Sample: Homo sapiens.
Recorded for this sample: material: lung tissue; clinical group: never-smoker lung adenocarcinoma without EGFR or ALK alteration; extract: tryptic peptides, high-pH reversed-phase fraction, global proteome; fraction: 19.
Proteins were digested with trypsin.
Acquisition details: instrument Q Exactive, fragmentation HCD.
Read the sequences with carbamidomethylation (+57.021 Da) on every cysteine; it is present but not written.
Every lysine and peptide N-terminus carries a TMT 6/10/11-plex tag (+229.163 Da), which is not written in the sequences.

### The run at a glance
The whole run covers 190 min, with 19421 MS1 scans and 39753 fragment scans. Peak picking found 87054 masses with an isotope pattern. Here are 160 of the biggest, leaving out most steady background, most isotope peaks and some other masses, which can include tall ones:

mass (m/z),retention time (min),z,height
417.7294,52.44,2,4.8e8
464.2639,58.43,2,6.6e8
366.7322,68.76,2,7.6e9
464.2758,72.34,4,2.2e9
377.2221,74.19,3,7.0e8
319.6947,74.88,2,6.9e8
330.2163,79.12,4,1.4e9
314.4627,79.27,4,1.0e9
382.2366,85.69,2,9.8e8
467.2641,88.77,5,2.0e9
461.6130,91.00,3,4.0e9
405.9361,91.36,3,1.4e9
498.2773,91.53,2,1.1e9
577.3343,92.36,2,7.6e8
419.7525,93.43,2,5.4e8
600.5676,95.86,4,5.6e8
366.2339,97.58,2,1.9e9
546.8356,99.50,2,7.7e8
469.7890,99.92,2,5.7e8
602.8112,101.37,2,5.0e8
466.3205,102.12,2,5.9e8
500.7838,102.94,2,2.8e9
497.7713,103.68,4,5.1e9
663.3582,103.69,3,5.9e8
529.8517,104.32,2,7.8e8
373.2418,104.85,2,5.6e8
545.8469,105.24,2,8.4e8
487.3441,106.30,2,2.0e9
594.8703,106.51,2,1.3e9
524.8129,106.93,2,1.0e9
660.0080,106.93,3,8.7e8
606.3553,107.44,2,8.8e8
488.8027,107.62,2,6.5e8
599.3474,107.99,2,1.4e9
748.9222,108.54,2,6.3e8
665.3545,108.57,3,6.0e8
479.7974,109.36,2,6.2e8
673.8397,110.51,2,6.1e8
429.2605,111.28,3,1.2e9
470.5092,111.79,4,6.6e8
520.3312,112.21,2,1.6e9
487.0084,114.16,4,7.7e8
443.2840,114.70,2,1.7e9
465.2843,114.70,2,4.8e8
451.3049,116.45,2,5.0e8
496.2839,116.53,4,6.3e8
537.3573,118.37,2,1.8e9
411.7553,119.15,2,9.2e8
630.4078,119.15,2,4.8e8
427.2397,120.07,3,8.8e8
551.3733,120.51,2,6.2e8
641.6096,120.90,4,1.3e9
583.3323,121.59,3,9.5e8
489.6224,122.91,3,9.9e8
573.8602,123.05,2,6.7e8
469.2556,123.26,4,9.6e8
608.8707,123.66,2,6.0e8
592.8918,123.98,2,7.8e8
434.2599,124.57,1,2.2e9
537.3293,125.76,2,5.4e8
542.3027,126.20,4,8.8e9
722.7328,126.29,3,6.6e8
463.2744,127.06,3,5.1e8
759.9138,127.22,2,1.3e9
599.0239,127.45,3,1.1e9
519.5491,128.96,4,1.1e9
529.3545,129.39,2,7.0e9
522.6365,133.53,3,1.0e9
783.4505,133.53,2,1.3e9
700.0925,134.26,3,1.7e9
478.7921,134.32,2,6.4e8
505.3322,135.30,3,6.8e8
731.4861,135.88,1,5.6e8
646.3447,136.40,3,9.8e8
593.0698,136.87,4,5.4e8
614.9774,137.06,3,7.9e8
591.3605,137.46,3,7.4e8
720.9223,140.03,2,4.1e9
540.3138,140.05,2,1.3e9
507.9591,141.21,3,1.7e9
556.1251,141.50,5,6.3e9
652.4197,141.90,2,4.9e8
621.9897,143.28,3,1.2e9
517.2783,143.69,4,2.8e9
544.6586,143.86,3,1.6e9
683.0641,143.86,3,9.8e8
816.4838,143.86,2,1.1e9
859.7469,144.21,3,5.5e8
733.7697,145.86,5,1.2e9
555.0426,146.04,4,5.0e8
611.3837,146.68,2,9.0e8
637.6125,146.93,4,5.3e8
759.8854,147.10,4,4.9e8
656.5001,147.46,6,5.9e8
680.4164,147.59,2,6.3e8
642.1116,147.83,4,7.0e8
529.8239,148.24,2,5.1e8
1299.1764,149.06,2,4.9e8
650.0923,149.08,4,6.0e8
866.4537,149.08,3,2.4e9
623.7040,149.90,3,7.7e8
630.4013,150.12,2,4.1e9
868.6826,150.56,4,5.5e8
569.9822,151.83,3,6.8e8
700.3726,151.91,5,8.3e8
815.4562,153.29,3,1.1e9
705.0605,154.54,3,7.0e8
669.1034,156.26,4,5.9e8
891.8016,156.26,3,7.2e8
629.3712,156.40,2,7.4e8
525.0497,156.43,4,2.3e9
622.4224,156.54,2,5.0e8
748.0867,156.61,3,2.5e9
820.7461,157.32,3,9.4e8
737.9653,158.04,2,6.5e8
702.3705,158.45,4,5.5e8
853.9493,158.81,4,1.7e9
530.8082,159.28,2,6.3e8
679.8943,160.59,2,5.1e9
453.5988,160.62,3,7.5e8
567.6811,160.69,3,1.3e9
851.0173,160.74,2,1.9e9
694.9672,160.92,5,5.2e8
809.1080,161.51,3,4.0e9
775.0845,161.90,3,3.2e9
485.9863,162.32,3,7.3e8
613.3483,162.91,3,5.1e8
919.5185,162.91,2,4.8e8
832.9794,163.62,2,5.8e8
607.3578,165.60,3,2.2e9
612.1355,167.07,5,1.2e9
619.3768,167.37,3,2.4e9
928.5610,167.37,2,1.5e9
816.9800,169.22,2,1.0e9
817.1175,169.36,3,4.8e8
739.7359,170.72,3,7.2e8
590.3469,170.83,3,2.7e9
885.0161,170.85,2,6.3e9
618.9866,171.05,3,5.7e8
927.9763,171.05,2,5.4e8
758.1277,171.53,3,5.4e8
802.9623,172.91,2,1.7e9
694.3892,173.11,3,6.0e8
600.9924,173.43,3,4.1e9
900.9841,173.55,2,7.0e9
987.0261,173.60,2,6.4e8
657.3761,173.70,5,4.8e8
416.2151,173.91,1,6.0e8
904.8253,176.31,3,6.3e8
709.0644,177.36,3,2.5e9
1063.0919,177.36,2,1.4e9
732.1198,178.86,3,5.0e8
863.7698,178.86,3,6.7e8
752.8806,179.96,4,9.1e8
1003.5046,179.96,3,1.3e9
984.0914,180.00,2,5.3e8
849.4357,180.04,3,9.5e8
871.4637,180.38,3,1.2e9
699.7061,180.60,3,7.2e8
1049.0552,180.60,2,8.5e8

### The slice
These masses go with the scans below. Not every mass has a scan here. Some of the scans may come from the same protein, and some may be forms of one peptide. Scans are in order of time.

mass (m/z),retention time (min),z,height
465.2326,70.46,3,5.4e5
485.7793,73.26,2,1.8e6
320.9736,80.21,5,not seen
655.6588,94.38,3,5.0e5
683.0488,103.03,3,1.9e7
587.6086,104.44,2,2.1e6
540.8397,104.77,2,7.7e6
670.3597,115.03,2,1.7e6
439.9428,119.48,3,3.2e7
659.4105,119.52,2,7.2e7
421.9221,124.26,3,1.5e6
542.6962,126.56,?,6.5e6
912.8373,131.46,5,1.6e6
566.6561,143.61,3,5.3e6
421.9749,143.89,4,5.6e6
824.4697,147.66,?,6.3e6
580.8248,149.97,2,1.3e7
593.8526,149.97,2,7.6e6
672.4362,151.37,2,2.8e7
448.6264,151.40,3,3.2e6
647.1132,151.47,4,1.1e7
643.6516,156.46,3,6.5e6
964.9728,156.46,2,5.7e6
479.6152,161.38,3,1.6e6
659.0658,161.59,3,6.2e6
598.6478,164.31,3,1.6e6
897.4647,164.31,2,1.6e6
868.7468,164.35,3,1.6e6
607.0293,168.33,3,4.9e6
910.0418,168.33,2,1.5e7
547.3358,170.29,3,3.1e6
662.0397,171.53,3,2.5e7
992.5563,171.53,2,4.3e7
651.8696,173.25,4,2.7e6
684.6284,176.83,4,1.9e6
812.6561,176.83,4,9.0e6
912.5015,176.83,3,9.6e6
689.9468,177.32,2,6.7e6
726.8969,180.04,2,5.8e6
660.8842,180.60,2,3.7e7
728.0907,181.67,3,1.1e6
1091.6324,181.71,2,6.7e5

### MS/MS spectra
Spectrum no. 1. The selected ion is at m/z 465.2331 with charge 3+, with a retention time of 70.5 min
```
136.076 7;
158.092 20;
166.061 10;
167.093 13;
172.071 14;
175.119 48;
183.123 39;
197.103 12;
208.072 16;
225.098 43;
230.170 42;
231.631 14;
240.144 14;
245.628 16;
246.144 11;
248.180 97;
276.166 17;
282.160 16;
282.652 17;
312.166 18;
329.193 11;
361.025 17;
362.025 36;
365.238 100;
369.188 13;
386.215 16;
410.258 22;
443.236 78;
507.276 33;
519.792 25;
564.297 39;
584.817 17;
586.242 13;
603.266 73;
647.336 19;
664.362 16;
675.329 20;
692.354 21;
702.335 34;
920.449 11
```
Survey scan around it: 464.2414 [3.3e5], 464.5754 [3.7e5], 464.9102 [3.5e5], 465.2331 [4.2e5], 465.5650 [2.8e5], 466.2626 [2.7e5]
Candidates:
#1 YNGQVCGGPGR (0.99)
Peak annotations: 136.076 [imm. Y], 158.092 [y1-17], 172.071 [internal-NG], 175.119 [y1], 230.170 [intact tag], 312.166 [y3-17], 329.193 [y3], 365.238 [a1], 369.188 [y4-17], 386.215 [y4], 443.236 [y5], 507.276 [b2], 564.297 [b3], 586.242 [y6-17], 603.266 [y6], 664.362 [a4], 675.329 [b4-17], 692.354 [b4], 702.335 [y7]

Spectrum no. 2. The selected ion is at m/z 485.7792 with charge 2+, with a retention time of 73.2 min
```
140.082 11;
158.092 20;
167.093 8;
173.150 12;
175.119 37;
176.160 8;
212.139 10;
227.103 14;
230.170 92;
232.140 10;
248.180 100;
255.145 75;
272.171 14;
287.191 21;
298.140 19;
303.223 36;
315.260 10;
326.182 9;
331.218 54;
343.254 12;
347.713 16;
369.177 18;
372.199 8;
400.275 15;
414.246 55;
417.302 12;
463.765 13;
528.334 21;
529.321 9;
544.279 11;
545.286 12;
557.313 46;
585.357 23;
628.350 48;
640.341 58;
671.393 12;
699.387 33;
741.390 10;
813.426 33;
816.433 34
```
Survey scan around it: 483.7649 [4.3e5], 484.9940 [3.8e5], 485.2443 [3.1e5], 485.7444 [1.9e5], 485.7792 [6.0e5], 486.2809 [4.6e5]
Candidates:
#1 TPEAAPR (0.99)
Peak annotations: 158.092 [y1-17], 175.119 [y1], 227.103 [internal-PE], 230.170 [intact tag], 255.145 [y2-17], 272.171 [y2], 298.140 [internal-PEA], 303.223 [a1], 326.182 [y3-17], 331.218 [b1], 369.177 [internal-PEAA], 400.275 [a2], 414.246 [y4], 529.321 [a3], 557.313 [b3], 628.350 [b4], 640.341 [y6], 671.393 [a5], 699.387 [b5]

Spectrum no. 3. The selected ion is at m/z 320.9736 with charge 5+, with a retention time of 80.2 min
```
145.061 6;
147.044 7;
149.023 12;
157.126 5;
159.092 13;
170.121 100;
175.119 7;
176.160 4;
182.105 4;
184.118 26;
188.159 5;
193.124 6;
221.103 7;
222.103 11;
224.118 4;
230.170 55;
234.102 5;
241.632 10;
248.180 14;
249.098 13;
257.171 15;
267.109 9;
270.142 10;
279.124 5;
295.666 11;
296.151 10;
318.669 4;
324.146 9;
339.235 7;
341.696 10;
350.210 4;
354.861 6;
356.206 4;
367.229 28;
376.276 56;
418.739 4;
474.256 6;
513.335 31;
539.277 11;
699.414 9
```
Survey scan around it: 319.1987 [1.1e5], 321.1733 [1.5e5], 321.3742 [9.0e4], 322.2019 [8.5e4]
Candidates:
#1 HN(deam)GPEHWHK (0.99)
Peak annotations: 159.092 [imm. W], 184.118 [b1(2+)], 230.170 [intact tag], 241.632 [b2(2+)], 249.098 [internal-EH-18], 257.171 [y2(2+)], 267.109 [internal-EH], 270.142 [b3(2+)], 296.151 [internal-HW-28], 318.669 [b4(2+)], 324.146 [internal-HW], 339.235 [a1], 341.696 [y3-17(2+)], 350.210 [y3(2+)], 354.861 [y6(3+)], 367.229 [b1], 376.276 [y1], 418.739 [y4(2+)], 474.256 [y5-18(2+)], 513.335 [y2], 539.277 [b3], 699.414 [y3]

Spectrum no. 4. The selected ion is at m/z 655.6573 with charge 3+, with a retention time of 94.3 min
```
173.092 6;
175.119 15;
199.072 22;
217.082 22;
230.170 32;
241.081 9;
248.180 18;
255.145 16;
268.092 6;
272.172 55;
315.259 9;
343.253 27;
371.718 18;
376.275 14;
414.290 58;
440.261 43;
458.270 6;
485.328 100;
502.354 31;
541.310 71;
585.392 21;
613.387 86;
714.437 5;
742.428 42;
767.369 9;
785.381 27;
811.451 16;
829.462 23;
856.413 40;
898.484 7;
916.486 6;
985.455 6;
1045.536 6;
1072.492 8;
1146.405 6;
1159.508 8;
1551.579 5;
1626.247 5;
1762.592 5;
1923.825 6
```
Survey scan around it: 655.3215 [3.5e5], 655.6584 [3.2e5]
Candidates:
#1 LAAQESSEAEDM(ox)SVPR (0.90)
Peak annotations: 175.119 [y1], 199.072 [internal-ES-18], 217.082 [internal-ES], 230.170 [intact tag], 255.145 [y2-17], 272.172 [y2], 315.259 [a1], 343.253 [b1], 414.290 [b2], 440.261 [y4-18], 458.270 [y4], 485.328 [b3], 541.310 [y5-64], 585.392 [a4], 613.387 [b4], 714.437 [a5], 742.428 [b5], 785.381 [y7-64], 811.451 [b6-18], 829.462 [b6], 856.413 [y8-64], 898.484 [b7-18], 916.486 [b7], 985.455 [y9-64], 1045.536 [b8], 1072.492 [y10-64]

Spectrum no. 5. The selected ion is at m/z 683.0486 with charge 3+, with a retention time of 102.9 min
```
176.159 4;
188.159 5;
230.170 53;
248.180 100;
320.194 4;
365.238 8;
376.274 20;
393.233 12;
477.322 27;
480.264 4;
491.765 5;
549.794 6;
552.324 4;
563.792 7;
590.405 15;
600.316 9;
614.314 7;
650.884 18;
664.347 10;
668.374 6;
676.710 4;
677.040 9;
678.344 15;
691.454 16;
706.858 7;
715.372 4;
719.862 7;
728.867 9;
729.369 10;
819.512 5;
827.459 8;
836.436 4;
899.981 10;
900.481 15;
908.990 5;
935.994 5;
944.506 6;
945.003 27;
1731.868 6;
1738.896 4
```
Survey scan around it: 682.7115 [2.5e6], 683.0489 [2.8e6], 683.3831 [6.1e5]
Candidates:
#1 YGSQPLQSTQHITK with an M+1 precursor (0.50)
#2 FWYDM(ox)AALLTTIK (0.15)
More than one peptide fits the precursor and some of the fragments.
Peak annotations, assuming the first: 230.170 [intact tag], 365.238 [a1], 376.274 [y1], 393.233 [b1], 477.322 [y2], 590.405 [y3], 676.710 [parent-18(3+)], 677.040 [parent-17(3+)], 719.862 [b11-18(2+)], 728.867 [b11(2+)], 729.369 [b11(2+)+i], 827.459 [y13(2+)]

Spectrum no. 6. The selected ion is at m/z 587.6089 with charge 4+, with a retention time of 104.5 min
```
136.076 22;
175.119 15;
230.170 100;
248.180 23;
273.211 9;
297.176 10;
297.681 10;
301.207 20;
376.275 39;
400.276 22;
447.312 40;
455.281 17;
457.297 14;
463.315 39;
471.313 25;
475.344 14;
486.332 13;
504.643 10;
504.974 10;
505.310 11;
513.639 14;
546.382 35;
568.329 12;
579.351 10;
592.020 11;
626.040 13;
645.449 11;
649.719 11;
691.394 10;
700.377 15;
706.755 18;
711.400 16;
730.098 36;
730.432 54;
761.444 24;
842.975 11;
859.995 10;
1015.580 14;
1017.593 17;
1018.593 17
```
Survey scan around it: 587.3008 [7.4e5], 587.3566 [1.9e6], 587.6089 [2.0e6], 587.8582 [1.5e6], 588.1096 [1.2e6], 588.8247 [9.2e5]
Candidates:
#1 AVAPKPSSRGEYVVAK with an M+1 precursor (0.99)
Peak annotations: 136.076 [imm. Y], 230.170 [intact tag], 273.211 [a1], 301.207 [b1], 376.275 [y1], 400.276 [b2], 447.312 [y2], 463.315 [b5(2+)], 471.313 [b3], 513.639 [b11(3+)], 546.382 [y3], 626.040 [y13(3+)], 645.449 [y4], 649.719 [y14(3+)], 711.400 [y11(2+)], 761.444 [b11-17(2+)], 842.975 [b12-17(2+)]

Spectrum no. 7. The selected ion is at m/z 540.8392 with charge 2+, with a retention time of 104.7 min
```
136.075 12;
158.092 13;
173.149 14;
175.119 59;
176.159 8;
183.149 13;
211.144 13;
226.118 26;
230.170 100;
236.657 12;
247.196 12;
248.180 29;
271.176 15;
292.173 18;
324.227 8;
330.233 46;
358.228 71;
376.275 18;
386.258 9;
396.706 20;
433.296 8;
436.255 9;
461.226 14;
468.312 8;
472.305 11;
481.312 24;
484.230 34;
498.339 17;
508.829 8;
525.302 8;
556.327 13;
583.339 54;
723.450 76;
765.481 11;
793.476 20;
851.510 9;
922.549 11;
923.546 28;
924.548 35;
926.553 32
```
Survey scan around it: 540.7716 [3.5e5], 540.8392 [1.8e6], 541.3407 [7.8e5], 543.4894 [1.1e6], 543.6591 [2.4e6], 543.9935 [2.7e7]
Candidates:
#1 QPQPLLR (0.90)
Peak annotations: 158.092 [y1-17], 175.119 [y1], 183.149 [internal-PL-28], 211.144 [internal-PL], 226.118 [internal-PQ], 230.170 [intact tag], 271.176 [y2-17], 324.227 [internal-PLL], 330.233 [a1], 358.228 [b1], 436.255 [internal-PQPL], 481.312 [y4-17], 498.339 [y4], 583.339 [b3], 723.450 [y6], 765.481 [a5], 793.476 [b5]

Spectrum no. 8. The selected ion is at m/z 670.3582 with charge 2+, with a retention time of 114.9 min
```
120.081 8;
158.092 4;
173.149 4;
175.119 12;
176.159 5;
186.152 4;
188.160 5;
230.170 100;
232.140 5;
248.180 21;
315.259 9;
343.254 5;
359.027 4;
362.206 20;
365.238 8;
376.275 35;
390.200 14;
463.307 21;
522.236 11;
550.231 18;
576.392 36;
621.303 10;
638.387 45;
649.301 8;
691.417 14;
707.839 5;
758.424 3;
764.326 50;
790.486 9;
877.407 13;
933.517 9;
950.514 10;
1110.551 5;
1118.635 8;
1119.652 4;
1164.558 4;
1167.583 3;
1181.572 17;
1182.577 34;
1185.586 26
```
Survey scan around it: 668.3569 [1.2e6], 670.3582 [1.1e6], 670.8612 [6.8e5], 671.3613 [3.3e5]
Candidates:
#1 CCVDLSK (0.99)
Peak annotations: 230.170 [intact tag], 362.206 [a1], 376.275 [y1], 390.200 [b1], 463.307 [y2], 522.236 [a2], 550.231 [b2], 576.392 [y3], 621.303 [a3], 649.301 [b3], 691.417 [y4], 764.326 [b4], 790.486 [y5], 877.407 [b5], 950.514 [y6]

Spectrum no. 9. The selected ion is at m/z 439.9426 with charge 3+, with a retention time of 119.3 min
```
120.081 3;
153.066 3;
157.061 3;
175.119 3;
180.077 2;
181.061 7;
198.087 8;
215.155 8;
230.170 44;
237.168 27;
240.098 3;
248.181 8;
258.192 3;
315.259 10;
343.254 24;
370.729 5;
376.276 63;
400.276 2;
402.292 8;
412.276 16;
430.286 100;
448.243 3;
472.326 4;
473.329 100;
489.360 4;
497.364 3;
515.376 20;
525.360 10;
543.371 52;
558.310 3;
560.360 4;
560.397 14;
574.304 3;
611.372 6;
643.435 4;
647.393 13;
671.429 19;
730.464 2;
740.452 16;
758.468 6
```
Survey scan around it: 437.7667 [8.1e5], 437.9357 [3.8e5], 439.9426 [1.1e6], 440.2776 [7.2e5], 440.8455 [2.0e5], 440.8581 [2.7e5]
Candidates:
#1 LSIQSSPK (0.99)
Peak annotations: 230.170 [intact tag], 237.168 [y2(2+)], 315.259 [a1], 343.254 [b1], 376.276 [y1], 402.292 [a2], 412.276 [b2-18], 430.286 [b2], 473.329 [y2], 515.376 [a3], 525.360 [b3-18], 543.371 [b3], 560.360 [y3], 643.435 [a4], 647.393 [y4], 671.429 [b4], 730.464 [a5], 740.452 [b5-18], 758.468 [b5]

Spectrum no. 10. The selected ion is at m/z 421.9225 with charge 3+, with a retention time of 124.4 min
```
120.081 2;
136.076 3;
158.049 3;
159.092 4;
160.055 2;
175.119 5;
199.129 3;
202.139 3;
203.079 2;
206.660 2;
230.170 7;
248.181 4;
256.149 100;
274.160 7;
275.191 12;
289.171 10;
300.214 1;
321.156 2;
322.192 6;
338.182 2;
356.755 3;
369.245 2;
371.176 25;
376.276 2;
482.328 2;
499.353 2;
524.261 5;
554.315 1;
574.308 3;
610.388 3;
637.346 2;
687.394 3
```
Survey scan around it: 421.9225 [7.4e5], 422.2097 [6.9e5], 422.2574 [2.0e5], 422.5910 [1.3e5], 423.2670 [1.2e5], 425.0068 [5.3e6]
Candidates:
#1 RLQIWYR (0.90)
Peak annotations: 136.076 [imm. Y], 159.092 [imm. W], 175.119 [y1], 230.170 [intact tag], 321.156 [y2-17], 338.182 [y2], 482.328 [b2-17], 499.353 [b2], 524.261 [y3], 610.388 [b3-17], 637.346 [y4]

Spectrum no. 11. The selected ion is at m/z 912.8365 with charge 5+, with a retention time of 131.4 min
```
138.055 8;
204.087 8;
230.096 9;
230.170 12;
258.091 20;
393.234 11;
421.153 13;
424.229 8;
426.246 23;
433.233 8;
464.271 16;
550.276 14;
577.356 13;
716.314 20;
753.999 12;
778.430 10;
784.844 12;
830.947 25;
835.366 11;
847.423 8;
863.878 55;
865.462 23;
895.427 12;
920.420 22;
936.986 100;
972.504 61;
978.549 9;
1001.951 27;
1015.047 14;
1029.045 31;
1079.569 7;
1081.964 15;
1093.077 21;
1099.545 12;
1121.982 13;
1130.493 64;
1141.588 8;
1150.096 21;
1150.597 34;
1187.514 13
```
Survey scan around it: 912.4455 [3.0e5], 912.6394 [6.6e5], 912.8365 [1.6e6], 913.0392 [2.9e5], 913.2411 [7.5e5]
Candidates:
#1 YALSNSIGPVREGSPDALQNPCYIGTHGCDTNAACRPGPR with an M+2 precursor (0.55)
#2 YALSNSIGPVREGSPDALQN(deam)PCYIGTHGCDTNAACRPGPR with an M+1 precursor (0.40)
The extra dalton could be deamidation or an isotope peak.
Peak annotations, assuming the first: 230.096 [internal-PC-28], 230.170 [intact tag], 258.091 [internal-PC], 393.234 [b1], 421.153 [internal-PCY], 426.246 [y4], 464.271 [b2], 550.276 [y10(2+)], 577.356 [b3], 716.314 [y13(2+)], 753.999 [y20(3+)], 778.430 [b5], 784.844 [y14(2+)], 830.947 [b14(2+)], 835.366 [y15(2+)], 863.878 [y16(2+)], 865.462 [b6], 920.420 [y17(2+)], 936.986 [b16(2+)], 972.504 [b17(2+)], 978.549 [b7], 1001.951 [y18(2+)], 1029.045 [b18(2+)], 1081.964 [y19(2+)], 1093.077 [b19(2+)], 1099.545 [y10], 1121.982 [y20-17(2+)], 1130.493 [y20(2+)], 1141.588 [b20-17(2+)], 1150.096 [b20(2+)], 1150.597 [b20(2+)+i], 1187.514 [y21(2+)]

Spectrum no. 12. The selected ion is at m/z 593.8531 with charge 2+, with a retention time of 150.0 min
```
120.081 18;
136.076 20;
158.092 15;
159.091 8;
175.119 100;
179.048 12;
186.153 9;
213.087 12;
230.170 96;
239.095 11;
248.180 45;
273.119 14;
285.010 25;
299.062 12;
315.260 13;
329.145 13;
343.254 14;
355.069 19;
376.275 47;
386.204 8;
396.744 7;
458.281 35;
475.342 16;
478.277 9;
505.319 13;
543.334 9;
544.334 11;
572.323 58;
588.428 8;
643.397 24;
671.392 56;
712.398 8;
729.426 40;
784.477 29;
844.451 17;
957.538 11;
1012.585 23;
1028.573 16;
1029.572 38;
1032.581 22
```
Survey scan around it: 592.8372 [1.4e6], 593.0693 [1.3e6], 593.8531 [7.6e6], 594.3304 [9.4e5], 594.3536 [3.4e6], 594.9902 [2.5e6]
Candidates:
#1 LDNVLLDR (0.99)
Peak annotations: 158.092 [y1-17], 175.119 [y1], 230.170 [intact tag], 273.119 [y2-17], 315.260 [a1], 329.145 [internal-DNV], 343.254 [b1], 386.204 [y3-17], 458.281 [b2], 544.334 [a3], 572.323 [b3], 643.397 [a4], 671.392 [b4], 712.398 [y6-17], 729.426 [y6], 784.477 [b5], 844.451 [y7], 1012.585 [b7]

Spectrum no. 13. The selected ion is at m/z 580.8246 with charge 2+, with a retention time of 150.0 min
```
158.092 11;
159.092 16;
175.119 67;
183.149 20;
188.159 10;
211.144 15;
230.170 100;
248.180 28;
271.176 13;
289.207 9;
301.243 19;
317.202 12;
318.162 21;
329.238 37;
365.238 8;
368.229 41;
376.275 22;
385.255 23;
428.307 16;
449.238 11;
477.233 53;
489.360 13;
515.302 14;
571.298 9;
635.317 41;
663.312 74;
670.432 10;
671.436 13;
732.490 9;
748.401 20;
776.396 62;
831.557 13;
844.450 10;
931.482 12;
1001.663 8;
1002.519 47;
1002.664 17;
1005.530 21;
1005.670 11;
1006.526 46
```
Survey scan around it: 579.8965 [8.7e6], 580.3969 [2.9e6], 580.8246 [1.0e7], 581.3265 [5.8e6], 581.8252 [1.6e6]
Candidates:
#1 SCWLPLR (0.95)
Peak annotations: 158.092 [y1-17], 159.092 [imm. W], 175.119 [y1], 183.149 [internal-LP-28], 211.144 [internal-LP], 230.170 [intact tag], 271.176 [y2-17], 289.207 [a1], 317.202 [b1], 368.229 [y3-17], 385.255 [y3], 449.238 [a2], 477.233 [b2], 635.317 [a3], 663.312 [b3], 748.401 [a4], 776.396 [b4], 844.450 [y6]

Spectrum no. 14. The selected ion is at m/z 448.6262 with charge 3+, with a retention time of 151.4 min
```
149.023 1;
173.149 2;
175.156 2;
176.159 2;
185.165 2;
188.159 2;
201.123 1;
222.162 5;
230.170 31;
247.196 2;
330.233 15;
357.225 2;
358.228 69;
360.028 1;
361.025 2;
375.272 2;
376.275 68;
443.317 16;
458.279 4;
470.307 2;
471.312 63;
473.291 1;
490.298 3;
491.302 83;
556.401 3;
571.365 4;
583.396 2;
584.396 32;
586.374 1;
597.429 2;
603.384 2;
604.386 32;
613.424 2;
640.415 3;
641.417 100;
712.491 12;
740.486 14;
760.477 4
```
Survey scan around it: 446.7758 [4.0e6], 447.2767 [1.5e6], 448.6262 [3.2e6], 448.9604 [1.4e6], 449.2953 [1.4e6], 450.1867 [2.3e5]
Candidates:
#1 QILGVIDK (0.99)
Peak annotations: 230.170 [intact tag], 330.233 [a1], 358.228 [b1], 376.275 [y1], 443.317 [a2], 471.312 [b2], 473.291 [y2-18], 491.302 [y2], 556.401 [a3], 584.396 [b3], 586.374 [y3-18], 604.386 [y3], 613.424 [a4], 641.417 [b4], 712.491 [a5], 740.486 [b5], 760.477 [y5]

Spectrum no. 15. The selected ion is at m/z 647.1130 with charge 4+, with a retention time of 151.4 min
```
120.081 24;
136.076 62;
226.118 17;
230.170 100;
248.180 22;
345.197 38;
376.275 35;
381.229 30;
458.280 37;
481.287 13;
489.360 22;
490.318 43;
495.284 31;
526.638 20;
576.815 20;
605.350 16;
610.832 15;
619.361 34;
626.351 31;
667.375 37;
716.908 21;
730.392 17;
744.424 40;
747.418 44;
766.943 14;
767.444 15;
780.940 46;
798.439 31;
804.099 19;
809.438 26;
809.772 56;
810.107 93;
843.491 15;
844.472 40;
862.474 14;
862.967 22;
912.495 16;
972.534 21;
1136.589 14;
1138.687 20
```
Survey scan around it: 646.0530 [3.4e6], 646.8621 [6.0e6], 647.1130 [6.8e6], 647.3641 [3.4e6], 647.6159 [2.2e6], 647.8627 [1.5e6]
Candidates:
#1 DLFRVEYVIGRYPQENK with an M+1 precursor (0.99)
Peak annotations: 120.081 [imm. F], 136.076 [imm. Y], 226.118 [internal-PQ], 230.170 [intact tag], 345.197 [b1], 376.275 [y1], 381.229 [b4(2+)], 458.280 [b2], 490.318 [y2], 495.284 [b6(2+)], 526.638 [b11(3+)], 576.815 [b7(2+)], 605.350 [b3], 610.832 [y8(2+)], 619.361 [y3], 626.351 [b8(2+)], 667.375 [y9(2+)], 716.908 [y10(2+)], 730.392 [y4-17], 744.424 [b4-17], 747.418 [y4], 780.940 [b11-17(2+)], 798.439 [y11(2+)], 843.491 [b5-17], 844.472 [y5], 862.474 [b12-17(2+)], 862.967 [y12(2+)], 912.495 [y13(2+)], 972.534 [b6-17]

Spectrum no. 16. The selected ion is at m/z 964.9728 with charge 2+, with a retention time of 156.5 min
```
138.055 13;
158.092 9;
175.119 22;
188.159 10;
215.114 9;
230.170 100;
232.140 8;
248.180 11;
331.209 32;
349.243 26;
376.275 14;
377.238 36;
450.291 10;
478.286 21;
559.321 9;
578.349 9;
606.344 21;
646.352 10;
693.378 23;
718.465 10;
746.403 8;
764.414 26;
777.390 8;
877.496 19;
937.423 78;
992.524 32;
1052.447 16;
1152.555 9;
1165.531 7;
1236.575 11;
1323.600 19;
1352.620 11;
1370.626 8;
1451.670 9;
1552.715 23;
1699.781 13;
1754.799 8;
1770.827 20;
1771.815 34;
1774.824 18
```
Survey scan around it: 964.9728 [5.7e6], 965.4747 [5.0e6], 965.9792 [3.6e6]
Candidates:
#1 FTQSALDCMSVEVGR (0.99)
Peak annotations: 158.092 [y1-17], 175.119 [y1], 215.114 [y2-17], 230.170 [intact tag], 232.140 [y2], 331.209 [y3], 349.243 [a1], 377.238 [b1], 450.291 [a2], 478.286 [b2], 559.321 [y5], 578.349 [a3], 606.344 [b3], 646.352 [y6], 693.378 [b4], 746.403 [b5-18], 764.414 [b5], 777.390 [y7], 877.496 [b6], 937.423 [y8], 992.524 [b7], 1052.447 [y9], 1152.555 [b8], 1165.531 [y10], 1236.575 [y11], 1323.600 [y12], 1352.620 [b10-18], 1370.626 [b10], 1451.670 [y13], 1552.715 [y14]

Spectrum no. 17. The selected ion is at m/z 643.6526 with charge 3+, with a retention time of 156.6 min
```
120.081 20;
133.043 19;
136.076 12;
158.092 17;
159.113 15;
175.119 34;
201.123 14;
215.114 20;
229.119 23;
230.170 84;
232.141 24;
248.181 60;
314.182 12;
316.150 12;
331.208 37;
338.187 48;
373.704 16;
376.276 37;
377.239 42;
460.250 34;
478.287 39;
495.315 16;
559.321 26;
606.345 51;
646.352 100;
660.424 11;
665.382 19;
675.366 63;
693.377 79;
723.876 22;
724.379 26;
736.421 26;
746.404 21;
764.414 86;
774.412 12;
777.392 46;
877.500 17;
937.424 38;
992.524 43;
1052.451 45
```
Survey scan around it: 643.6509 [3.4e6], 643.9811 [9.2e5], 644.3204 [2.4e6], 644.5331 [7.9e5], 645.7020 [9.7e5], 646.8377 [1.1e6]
Same neutral mass as scan 16, in a different charge state and at about the same time. The peaks in common include that scan's y1, y2, y3, y5, y6, y7, y8 and y9.
Candidates:
#1 FTQSALDCMSVEVGR (0.99)
Peak annotations: 120.081 [imm. F], 133.043 [imm. C(cam)], 158.092 [y1-17], 175.119 [y1], 201.123 [internal-LD-28], 215.114 [y2-17], 229.119 [internal-LD], 230.170 [intact tag], 232.141 [y2], 314.182 [y3-17], 316.150 [internal-SVE], 331.208 [y3], 377.239 [b1], 460.250 [y4], 478.287 [b2], 559.321 [y5], 606.345 [b3], 646.352 [y6], 665.382 [a4], 675.366 [b4-18], 693.377 [b4], 736.421 [a5], 746.404 [b5-18], 764.414 [b5], 777.392 [y7], 877.500 [b6], 937.424 [y8], 992.524 [b7], 1052.451 [y9]

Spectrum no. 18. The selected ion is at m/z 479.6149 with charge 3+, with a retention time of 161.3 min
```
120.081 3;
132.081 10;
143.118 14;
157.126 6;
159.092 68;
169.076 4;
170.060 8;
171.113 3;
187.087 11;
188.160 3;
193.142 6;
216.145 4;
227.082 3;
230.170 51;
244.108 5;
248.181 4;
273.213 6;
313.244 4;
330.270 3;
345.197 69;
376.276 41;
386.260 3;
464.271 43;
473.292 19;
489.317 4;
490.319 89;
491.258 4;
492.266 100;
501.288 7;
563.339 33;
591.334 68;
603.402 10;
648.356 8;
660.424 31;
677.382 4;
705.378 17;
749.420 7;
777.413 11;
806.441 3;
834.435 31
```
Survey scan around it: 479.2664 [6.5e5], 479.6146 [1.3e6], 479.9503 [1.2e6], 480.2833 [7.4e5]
Candidates:
#1 DFVWGLNK (0.99)
Peak annotations: 120.081 [imm. F], 143.118 [internal-GL-28], 159.092 [imm. W], 171.113 [internal-GL], 230.170 [intact tag], 244.108 [internal-WG], 345.197 [b1], 376.276 [y1], 464.271 [a2], 473.292 [y6(2+)], 490.319 [y2], 492.266 [b2], 563.339 [a3], 591.334 [b3], 603.402 [y3], 660.424 [y4], 749.420 [a4], 777.413 [b4], 806.441 [a5], 834.435 [b5]

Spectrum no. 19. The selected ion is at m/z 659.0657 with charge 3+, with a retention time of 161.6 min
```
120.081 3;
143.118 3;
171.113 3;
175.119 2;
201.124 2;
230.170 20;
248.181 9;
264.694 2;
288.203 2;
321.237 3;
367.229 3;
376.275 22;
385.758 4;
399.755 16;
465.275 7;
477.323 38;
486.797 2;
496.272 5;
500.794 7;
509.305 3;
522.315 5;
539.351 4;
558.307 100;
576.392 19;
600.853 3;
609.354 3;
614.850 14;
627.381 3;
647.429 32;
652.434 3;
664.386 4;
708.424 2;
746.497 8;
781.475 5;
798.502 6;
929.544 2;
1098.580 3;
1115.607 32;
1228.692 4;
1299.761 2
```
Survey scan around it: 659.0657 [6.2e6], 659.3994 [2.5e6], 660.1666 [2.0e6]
Candidates:
#1 RGIIEMADLVAVTK with an M+1 precursor (0.99)
Peak annotations: 143.118 [internal-GI-28], 171.113 [internal-GI], 201.124 [internal-VT], 230.170 [intact tag], 376.275 [y1], 399.755 [b5(2+)], 465.275 [b6(2+)], 477.323 [y2], 500.794 [b7(2+)], 539.351 [b3-17], 558.307 [b8(2+)], 576.392 [y3], 614.850 [b9(2+)], 647.429 [y4], 652.434 [b4-17], 664.386 [b10(2+)], 746.497 [y5], 781.475 [b5-17], 798.502 [b5], 929.544 [b6], 1098.580 [b8-17], 1115.607 [b8], 1228.692 [b9]

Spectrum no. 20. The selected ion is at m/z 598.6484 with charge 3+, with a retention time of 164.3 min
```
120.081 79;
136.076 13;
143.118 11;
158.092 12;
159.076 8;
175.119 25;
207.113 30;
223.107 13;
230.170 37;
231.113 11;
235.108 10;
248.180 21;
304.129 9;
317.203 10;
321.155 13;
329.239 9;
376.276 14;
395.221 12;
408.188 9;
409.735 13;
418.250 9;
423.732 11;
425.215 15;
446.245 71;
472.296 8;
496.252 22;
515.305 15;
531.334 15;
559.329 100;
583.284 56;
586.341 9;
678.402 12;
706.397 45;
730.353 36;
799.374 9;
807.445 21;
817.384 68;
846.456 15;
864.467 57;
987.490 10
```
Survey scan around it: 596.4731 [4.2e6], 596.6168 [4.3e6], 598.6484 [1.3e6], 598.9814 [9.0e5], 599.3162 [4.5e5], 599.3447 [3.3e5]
Candidates:
#1 SELFTGISFSASYR (0.99)
Peak annotations: 120.081 [imm. F], 136.076 [imm. Y], 158.092 [y1-17], 159.076 [internal-TG], 175.119 [y1], 207.113 [internal-SF-28], 230.170 [intact tag], 235.108 [internal-SF], 317.203 [b1], 321.155 [y2-17], 408.188 [y3-17], 418.250 [a2], 425.215 [y3], 446.245 [b2], 496.252 [y4], 531.334 [a3], 559.329 [b3], 583.284 [y5], 678.402 [a4], 706.397 [b4], 730.353 [y6], 799.374 [y7-18], 807.445 [b5], 817.384 [y7], 846.456 [b6-18], 864.467 [b6], 987.490 [y9]

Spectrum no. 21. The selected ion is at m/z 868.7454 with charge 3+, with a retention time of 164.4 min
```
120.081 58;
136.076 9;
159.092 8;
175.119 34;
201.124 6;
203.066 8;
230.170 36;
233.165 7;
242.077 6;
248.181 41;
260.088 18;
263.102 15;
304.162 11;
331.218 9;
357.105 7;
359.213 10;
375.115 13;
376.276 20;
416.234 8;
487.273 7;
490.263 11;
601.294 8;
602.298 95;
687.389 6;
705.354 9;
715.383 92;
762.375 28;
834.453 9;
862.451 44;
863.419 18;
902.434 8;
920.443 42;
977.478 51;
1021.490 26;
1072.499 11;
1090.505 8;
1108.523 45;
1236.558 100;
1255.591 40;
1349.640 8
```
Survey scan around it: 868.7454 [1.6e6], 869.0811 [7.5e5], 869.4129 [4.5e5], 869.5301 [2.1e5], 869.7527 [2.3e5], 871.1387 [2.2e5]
Candidates:
#1 GEADLFDSGDIFSTGTGSQSVER (0.99)
Peak annotations: 120.081 [imm. F], 175.119 [y1], 203.066 [internal-DS], 230.170 [intact tag], 242.077 [internal-DSG-18], 260.088 [internal-DSG], 263.102 [internal-FD], 304.162 [y2], 375.115 [internal-DSGD], 416.234 [b2], 487.273 [b3], 490.263 [y4], 601.294 [y5-17], 602.298 [b4], 687.389 [a5], 705.354 [y6], 715.383 [b5], 762.375 [y7], 834.453 [a6], 862.451 [b6], 863.419 [y8], 902.434 [y9-18], 920.443 [y9], 977.478 [b7], 1021.490 [y10], 1090.505 [y11-18], 1108.523 [y11], 1236.558 [b10], 1255.591 [y12], 1349.640 [b11]

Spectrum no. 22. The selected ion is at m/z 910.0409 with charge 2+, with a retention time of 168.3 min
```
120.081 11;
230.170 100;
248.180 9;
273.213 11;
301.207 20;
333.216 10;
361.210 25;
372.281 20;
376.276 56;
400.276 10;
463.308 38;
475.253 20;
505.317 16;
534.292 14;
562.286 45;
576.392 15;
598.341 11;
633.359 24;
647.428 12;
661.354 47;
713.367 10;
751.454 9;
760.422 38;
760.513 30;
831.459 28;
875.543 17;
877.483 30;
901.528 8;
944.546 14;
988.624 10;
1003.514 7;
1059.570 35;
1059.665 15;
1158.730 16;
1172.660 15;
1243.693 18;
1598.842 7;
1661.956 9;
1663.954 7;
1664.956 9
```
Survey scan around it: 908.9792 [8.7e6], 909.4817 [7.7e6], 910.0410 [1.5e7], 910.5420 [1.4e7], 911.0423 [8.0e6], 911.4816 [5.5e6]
Candidates:
#1 MNSVVALDLAISK (0.99)
Peak annotations: 230.170 [intact tag], 333.216 [a1], 361.210 [b1], 376.276 [y1], 463.308 [y2], 475.253 [b2], 534.292 [a3], 562.286 [b3], 576.392 [y3], 633.359 [a4], 647.428 [y4], 661.354 [b4], 760.422 [b5], 760.513 [y5], 831.459 [b6], 875.543 [y6], 901.528 [parent-17(2+)], 944.546 [b7], 988.624 [y7], 1059.570 [b8], 1059.665 [y8], 1158.730 [y9], 1172.660 [b9], 1243.693 [b10]

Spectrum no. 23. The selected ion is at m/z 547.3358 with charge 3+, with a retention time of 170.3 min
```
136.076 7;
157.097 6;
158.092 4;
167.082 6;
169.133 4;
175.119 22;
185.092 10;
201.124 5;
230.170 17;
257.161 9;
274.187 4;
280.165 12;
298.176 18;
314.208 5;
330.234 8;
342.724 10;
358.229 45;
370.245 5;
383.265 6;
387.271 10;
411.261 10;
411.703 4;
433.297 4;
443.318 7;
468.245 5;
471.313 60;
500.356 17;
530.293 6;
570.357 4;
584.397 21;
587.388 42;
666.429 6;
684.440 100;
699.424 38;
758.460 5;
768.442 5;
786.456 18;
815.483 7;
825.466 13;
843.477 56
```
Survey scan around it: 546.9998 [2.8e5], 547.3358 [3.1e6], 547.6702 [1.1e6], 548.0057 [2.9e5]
Candidates:
#1 QLLDSGLPSLLVR (0.99)
Peak annotations: 157.097 [internal-PS-28], 158.092 [y1-17], 167.082 [internal-PS-18], 175.119 [y1], 185.092 [internal-PS], 201.124 [internal-SL], 230.170 [intact tag], 257.161 [y2-17], 274.187 [y2], 280.165 [internal-LPS-18], 298.176 [internal-LPS], 314.208 [internal-SLL], 330.234 [a1], 342.724 [y6(2+)], 358.229 [b1], 370.245 [y3-17], 387.271 [y3], 411.261 [internal-LPSL], 443.318 [a2], 471.313 [b2], 500.356 [y4], 570.357 [y5-17], 584.397 [b3], 587.388 [y5], 666.429 [y6-18], 684.440 [y6], 699.424 [b4], 758.460 [a5], 768.442 [b5-18], 786.456 [b5], 815.483 [a6], 825.466 [b6-18], 843.477 [b6]

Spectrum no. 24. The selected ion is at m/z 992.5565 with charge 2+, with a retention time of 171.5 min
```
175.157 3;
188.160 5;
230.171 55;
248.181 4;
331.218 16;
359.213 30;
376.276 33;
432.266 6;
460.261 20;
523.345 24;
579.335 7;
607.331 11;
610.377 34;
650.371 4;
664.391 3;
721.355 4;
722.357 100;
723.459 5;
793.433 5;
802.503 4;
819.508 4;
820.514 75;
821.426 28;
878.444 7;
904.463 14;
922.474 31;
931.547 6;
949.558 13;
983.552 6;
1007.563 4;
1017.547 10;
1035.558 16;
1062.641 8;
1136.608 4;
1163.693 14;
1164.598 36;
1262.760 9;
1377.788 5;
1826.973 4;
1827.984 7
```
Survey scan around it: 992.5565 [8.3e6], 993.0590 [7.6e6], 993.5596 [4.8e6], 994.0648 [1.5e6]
Candidates:
#1 ETFDVTLEPLSFK (0.99)
Peak annotations: 230.171 [intact tag], 331.218 [a1], 359.213 [b1], 376.276 [y1], 432.266 [a2], 460.261 [b2], 523.345 [y2], 579.335 [a3], 607.331 [b3], 610.377 [y3], 722.357 [b4], 723.459 [y4], 793.433 [a5], 802.503 [y5-18], 820.514 [y5], 821.426 [b5], 904.463 [b6-18], 922.474 [b6], 931.547 [y6-18], 949.558 [y6], 983.552 [parent-18(2+)], 1007.563 [a7], 1017.547 [b7-18], 1035.558 [b7], 1062.641 [y7], 1136.608 [a8], 1163.693 [y8], 1164.598 [b8], 1262.760 [y9], 1377.788 [y10]

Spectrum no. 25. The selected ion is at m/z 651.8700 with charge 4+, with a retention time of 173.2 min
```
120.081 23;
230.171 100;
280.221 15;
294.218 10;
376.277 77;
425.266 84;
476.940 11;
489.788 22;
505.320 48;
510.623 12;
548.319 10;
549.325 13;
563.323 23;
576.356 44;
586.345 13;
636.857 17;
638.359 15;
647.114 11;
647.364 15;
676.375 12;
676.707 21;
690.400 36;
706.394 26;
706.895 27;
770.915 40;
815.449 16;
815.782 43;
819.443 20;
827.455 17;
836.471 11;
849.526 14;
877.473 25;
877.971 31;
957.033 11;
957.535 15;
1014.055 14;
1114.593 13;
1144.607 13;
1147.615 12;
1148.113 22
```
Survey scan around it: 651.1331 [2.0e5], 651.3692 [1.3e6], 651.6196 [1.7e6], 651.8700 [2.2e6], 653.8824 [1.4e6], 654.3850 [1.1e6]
Candidates:
#1 KFDEFFRELLENAEK with an M+2 precursor (0.99)
Peak annotations: 120.081 [imm. F], 230.171 [intact tag], 294.218 [b1(2+)], 376.277 [y1], 425.266 [b3(2+)], 476.940 [b7(3+)], 489.788 [b4(2+)], 505.320 [y2], 563.323 [b5(2+)], 576.356 [y3], 636.857 [b6(2+)], 638.359 [b11(3+)], 647.114 [parent-17(4+)], 647.364 [parent-17(4+)+i], 676.375 [b12(3+)], 676.707 [b12(3+)+i], 690.400 [y4], 706.394 [b7-17(2+)], 706.895 [b7-17(2+)+i], 770.915 [b8-17(2+)], 819.443 [y5], 827.455 [b9-17(2+)], 849.526 [b3], 877.473 [y12(2+)], 877.971 [y12(2+)+i], 957.033 [b11(2+)], 957.535 [b11(2+)+i], 1014.055 [b12(2+)]

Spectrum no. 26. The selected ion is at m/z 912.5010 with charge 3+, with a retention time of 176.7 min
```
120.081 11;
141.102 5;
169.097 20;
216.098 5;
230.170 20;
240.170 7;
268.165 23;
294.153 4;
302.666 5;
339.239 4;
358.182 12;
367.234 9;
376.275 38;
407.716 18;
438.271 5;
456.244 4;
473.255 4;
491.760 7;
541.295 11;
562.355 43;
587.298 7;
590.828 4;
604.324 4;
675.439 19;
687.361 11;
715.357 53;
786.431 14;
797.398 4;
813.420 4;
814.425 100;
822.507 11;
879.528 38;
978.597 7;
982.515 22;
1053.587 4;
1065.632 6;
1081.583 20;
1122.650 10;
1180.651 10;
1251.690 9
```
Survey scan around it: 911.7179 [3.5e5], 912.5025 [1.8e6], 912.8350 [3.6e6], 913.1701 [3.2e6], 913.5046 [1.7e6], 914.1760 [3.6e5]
Candidates:
#1 ENNQVPAVVAFSQGSVGFLWK (0.99)
Peak annotations: 120.081 [imm. F], 141.102 [internal-PA-28], 169.097 [internal-PA], 216.098 [internal-SQ], 230.170 [intact tag], 268.165 [internal-VPA], 367.234 [internal-VPAV], 376.275 [y1], 438.271 [internal-PAVVA], 473.255 [b2], 562.355 [y2], 587.298 [b3], 675.439 [y3], 687.361 [a4], 715.357 [b4], 786.431 [a5], 797.398 [b5-17], 814.425 [b5], 822.507 [y4], 879.528 [y5], 978.597 [y6], 982.515 [b7], 1053.587 [a8], 1065.632 [y7], 1081.583 [b8], 1122.650 [y8], 1180.651 [b9], 1251.690 [b10]

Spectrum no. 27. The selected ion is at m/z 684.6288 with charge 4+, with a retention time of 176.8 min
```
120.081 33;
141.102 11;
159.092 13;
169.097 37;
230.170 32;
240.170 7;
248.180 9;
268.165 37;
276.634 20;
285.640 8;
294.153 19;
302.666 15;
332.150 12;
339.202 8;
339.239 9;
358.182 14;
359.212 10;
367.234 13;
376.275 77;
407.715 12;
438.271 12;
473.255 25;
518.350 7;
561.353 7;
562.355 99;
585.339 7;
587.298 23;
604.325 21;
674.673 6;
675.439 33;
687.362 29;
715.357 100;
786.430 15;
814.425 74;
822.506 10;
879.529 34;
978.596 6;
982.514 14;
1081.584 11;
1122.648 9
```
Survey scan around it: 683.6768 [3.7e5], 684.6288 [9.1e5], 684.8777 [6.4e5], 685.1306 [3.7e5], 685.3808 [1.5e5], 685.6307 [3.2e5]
Same neutral mass as scan 26, at another charge and at about the same time. The peaks in common include scan 26's b8, y1, y2, y3, y4, y5, y6 and y8.
Candidates:
#1 ENNQVPAVVAFSQGSVGFLWK (0.99)
Peak annotations: 120.081 [imm. F], 141.102 [internal-PA-28], 159.092 [imm. W], 169.097 [internal-PA], 230.170 [intact tag], 268.165 [internal-VPA], 359.212 [b1], 367.234 [internal-VPAV], 376.275 [y1], 438.271 [internal-PAVVA], 473.255 [b2], 562.355 [y2], 585.339 [internal-PAVVAF], 587.298 [b3], 675.439 [y3], 687.362 [a4], 715.357 [b4], 786.430 [a5], 814.425 [b5], 822.506 [y4], 879.529 [y5], 978.596 [y6], 982.514 [b7], 1081.584 [b8], 1122.648 [y8]

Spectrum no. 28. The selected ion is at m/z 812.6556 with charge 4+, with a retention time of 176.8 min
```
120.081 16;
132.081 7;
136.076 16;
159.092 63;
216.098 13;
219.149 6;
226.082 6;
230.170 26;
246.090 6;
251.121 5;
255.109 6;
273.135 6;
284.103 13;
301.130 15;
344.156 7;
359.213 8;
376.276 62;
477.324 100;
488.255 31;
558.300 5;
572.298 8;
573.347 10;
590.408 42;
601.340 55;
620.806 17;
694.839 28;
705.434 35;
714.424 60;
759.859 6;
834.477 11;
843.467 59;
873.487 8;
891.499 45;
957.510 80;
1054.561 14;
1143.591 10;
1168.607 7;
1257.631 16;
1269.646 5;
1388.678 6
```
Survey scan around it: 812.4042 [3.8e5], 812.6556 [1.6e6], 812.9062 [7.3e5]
Candidates:
#1 EEILENWNMFVGSQATNYGEDLTK with an M+1 precursor (0.98)
Peak annotations: 120.081 [imm. F], 136.076 [imm. Y], 159.092 [imm. W], 216.098 [internal-SQ], 230.170 [intact tag], 246.090 [internal-NM], 273.135 [internal-NW-28], 301.130 [internal-NW], 344.156 [internal-GSQA], 359.213 [b1], 376.276 [y1], 477.324 [y2], 488.255 [b2], 573.347 [a3], 590.408 [y3], 601.340 [b3], 705.434 [y4], 714.424 [b4], 834.477 [y5], 843.467 [b5], 873.487 [y6-18], 891.499 [y6], 957.510 [b6], 1054.561 [y7], 1143.591 [b7], 1168.607 [y8], 1257.631 [b8], 1269.646 [y9], 1388.678 [b9]

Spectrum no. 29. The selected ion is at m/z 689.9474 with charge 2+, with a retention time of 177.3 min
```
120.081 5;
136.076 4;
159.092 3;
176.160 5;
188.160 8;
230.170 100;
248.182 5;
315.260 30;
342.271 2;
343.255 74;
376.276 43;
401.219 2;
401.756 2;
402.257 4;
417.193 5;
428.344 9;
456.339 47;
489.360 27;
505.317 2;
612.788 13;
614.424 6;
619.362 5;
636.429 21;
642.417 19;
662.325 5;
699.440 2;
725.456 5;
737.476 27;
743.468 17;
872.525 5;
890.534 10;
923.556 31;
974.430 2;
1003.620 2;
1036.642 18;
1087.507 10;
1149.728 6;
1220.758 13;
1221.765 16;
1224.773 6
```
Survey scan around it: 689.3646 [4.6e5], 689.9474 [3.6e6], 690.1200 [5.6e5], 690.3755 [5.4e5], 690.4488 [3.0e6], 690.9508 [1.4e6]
Candidates:
#1 LIWTFLK (0.50)
#2 LLWTFIK (0.50)
These differ only by I and L, which have the same mass.
Peak annotations, assuming the first: 120.081 [imm. F], 159.092 [imm. W], 230.170 [intact tag], 315.260 [a1], 343.255 [b1], 376.276 [y1], 401.219 [internal-IWT], 428.344 [a2], 456.339 [b2], 489.360 [y2], 614.424 [a3], 636.429 [y3], 642.417 [b3], 725.456 [b4-18], 737.476 [y4], 743.468 [b4], 872.525 [b5-18], 890.534 [b5], 923.556 [y5], 1003.620 [b6], 1036.642 [y6]

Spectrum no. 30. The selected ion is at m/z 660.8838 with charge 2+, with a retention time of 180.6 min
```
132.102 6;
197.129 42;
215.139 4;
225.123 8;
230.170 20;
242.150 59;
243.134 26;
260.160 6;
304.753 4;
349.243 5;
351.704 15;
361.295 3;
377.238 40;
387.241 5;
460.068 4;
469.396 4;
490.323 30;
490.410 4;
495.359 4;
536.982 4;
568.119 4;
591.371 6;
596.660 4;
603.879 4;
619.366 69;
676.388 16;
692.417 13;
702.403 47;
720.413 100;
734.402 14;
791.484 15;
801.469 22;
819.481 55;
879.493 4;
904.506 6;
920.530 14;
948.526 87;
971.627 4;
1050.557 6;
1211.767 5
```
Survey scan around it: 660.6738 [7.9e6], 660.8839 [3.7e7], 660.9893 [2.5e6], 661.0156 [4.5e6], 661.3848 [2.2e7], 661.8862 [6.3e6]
Candidates:
#1 FLETVELQI (0.99)
Peak annotations: 132.102 [y1], 230.170 [intact tag], 242.150 [y2-18], 243.134 [y2-17], 260.160 [y2], 349.243 [a1], 377.238 [b1], 490.323 [b2], 591.371 [a3], 619.366 [b3], 692.417 [a4], 702.403 [y6], 720.413 [b4], 791.484 [a5], 801.469 [b5-18], 819.481 [b5], 920.530 [a6], 948.526 [b6]

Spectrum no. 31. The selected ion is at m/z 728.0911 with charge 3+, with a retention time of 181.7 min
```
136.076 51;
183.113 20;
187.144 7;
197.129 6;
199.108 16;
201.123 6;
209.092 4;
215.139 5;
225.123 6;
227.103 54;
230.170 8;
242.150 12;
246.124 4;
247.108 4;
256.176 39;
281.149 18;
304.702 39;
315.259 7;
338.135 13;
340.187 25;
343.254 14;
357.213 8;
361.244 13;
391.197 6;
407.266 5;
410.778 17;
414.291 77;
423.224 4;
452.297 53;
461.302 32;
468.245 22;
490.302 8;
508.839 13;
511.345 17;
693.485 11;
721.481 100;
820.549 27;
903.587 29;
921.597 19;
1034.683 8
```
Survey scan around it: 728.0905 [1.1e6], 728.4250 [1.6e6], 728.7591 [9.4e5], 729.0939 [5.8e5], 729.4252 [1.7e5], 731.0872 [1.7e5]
Candidates:
#1 LAPPLVTLLSAEPELQYV (0.90)
Peak annotations: 136.076 [imm. Y], 183.113 [internal-VT-18], 187.144 [internal-TL-28], 197.129 [internal-TL-18], 199.108 [internal-EP-28], 201.123 [internal-VT], 209.092 [internal-EP-18], 215.139 [internal-TL], 227.103 [internal-EP], 230.170 [intact tag], 242.150 [internal-LQ], 281.149 [y2], 315.259 [a1], 340.187 [internal-PEL], 343.254 [b1], 391.197 [y3-18], 407.266 [internal-PPLV], 414.291 [b2], 468.245 [internal-PELQ], 511.345 [b3], 693.485 [a5], 721.481 [b5], 820.549 [b6], 903.587 [b7-18], 921.597 [b7], 1034.683 [b8]

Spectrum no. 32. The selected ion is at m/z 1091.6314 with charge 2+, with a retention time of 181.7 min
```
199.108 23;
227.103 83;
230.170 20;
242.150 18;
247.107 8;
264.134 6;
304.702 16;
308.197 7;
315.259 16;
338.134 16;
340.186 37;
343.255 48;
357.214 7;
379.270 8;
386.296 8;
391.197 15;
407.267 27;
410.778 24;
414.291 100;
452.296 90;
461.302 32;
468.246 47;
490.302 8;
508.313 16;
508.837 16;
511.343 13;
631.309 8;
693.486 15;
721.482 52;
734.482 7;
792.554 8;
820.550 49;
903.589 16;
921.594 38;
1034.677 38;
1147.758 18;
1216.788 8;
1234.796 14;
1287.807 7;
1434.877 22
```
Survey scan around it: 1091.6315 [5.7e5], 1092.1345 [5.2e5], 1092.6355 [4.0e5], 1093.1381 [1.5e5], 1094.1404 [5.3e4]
Same neutral mass as scan 31, at another charge and at about the same time. Recurring here: that scan's b1, b2, b3, b5, b6, b7 and b8.
Candidates:
#1 LAPPLVTLLSAEPELQYV (0.99)
Peak annotations: 199.108 [internal-EP-28], 227.103 [internal-EP], 230.170 [intact tag], 242.150 [internal-LQ], 308.197 [internal-PPL], 315.259 [a1], 340.186 [internal-PEL], 343.255 [b1], 386.296 [a2], 391.197 [y3-18], 407.267 [internal-PPLV], 414.291 [b2], 468.246 [internal-PELQ], 508.313 [internal-PPLVT], 511.343 [b3], 631.309 [internal-PELQY], 693.486 [a5], 721.482 [b5], 792.554 [a6], 820.550 [b6], 903.589 [b7-18], 921.594 [b7], 1034.677 [b8], 1147.758 [b9], 1216.788 [b10-18], 1234.796 [b10], 1434.877 [b12]

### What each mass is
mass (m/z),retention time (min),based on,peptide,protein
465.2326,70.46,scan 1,YNGQVCGGPGR,ITGB2
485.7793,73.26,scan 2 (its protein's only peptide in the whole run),TPEAAPR,FGD2 (rests on one peptide)
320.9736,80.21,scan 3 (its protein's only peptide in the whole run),HN(deam)GPEHWHK,CA2 (rests on one peptide)
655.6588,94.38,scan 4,LAAQESSEAEDM(ox)SVPR,WASHC2C
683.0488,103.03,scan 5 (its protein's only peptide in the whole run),YGSQPLQSTQHITK with an M+1 precursor (uncertain),"RESF1, if the peptide is right (rests on one peptide)"
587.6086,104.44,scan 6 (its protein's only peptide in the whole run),AVAPKPSSRGEYVVAK with an M+1 precursor,NDUFS7 (rests on one peptide)
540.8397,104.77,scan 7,QPQPLLR,TNS3
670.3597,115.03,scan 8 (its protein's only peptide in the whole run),CCVDLSK,CDC27 (rests on one peptide)
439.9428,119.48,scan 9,LSIQSSPK,F13A1
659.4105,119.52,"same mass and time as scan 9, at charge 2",LSIQSSPK,F13A1
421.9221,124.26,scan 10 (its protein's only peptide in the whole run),RLQIWYR,NDUFS7 (rests on one peptide)
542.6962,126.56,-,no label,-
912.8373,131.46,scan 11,YALSNSIGPVREGSPDALQNPCYIGTHGCDTNAACRPGPR with an M+2 precursor (uncertain),NID1
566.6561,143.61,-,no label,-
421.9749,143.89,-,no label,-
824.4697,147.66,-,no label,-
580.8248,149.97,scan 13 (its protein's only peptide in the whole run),SCWLPLR,LYPLA1 (rests on one peptide)
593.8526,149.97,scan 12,LDNVLLDR,PRKCD
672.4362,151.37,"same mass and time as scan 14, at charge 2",QILGVIDK,CAPRIN1
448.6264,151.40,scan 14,QILGVIDK,CAPRIN1
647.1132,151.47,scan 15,DLFRVEYVIGRYPQENK with an M+1 precursor,F13A1
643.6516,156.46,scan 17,FTQSALDCMSVEVGR,DCTN1
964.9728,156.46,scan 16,FTQSALDCMSVEVGR,DCTN1
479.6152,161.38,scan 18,DFVWGLNK,PRKCD
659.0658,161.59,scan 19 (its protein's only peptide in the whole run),RGIIEMADLVAVTK with an M+1 precursor,MMAA (rests on one peptide)
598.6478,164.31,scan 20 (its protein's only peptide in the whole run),SELFTGISFSASYR,POFUT1 (rests on one peptide)
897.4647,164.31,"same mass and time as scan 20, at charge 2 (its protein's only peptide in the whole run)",SELFTGISFSASYR,POFUT1 (rests on one peptide)
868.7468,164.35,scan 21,GEADLFDSGDIFSTGTGSQSVER,WASHC2C (or a close relative)
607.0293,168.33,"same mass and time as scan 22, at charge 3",MNSVVALDLAISK,NID1
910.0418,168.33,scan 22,MNSVVALDLAISK,NID1
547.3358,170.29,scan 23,QLLDSGLPSLLVR,BIRC6
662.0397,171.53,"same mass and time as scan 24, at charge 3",ETFDVTLEPLSFK,F13A1
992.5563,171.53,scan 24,ETFDVTLEPLSFK,F13A1
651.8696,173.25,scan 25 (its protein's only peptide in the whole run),KFDEFFRELLENAEK with an M+2 precursor,GPC6 (rests on one peptide)
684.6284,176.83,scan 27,ENNQVPAVVAFSQGSVGFLWK,NID1
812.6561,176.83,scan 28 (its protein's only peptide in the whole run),EEILENWNMFVGSQATNYGEDLTK with an M+1 precursor,RCN1 (rests on one peptide)
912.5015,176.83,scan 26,ENNQVPAVVAFSQGSVGFLWK,NID1
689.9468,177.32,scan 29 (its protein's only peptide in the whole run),LIWTFLK (I or L uncertain),EPHX4 (or a close relative) (rests on one peptide)
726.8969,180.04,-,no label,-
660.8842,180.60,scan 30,FLETVELQI,RPL10A
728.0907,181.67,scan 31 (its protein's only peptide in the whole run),LAPPLVTLLSAEPELQYV,AP1B1 (rests on one peptide)
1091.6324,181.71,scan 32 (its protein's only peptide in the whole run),LAPPLVTLLSAEPELQYV,AP1B1 (rests on one peptide)

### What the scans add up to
- Scans 4 and 21: 2 peptides of WASH complex subunit 2C (WASHC2C, Q9Y4E1). These scans cover residues 1048-1063 and 1125-1147 of its 1341 residues. 1 of the peptides could also come from a close relative.
- Scans 6 and 10: 2 peptides of NADH dehydrogenase [ubiquinone] iron-sulfur protein 7, mitochondrial (NDUFS7, O75251). These scans cover residues 51-66 and 206-212 of its 213 residues.
- Scans 9, 15 and 24: 3 peptides of Coagulation factor XIII A chain (F13A1, P00488). These scans cover residues 98-114, 145-152 and 572-584 of its 732 residues.
- Scans 11, 22, 26 and 27: 3 peptides of Nidogen-1 (NID1, P14543). These scans cover residues 211-231, 651-690 and 1170-1182 of its 1247 residues.
- Scans 12 and 18: 2 peptides of Protein kinase C delta type (PRKCD, Q05655). These scans cover residues 177-184 and 476-483 of its 676 residues.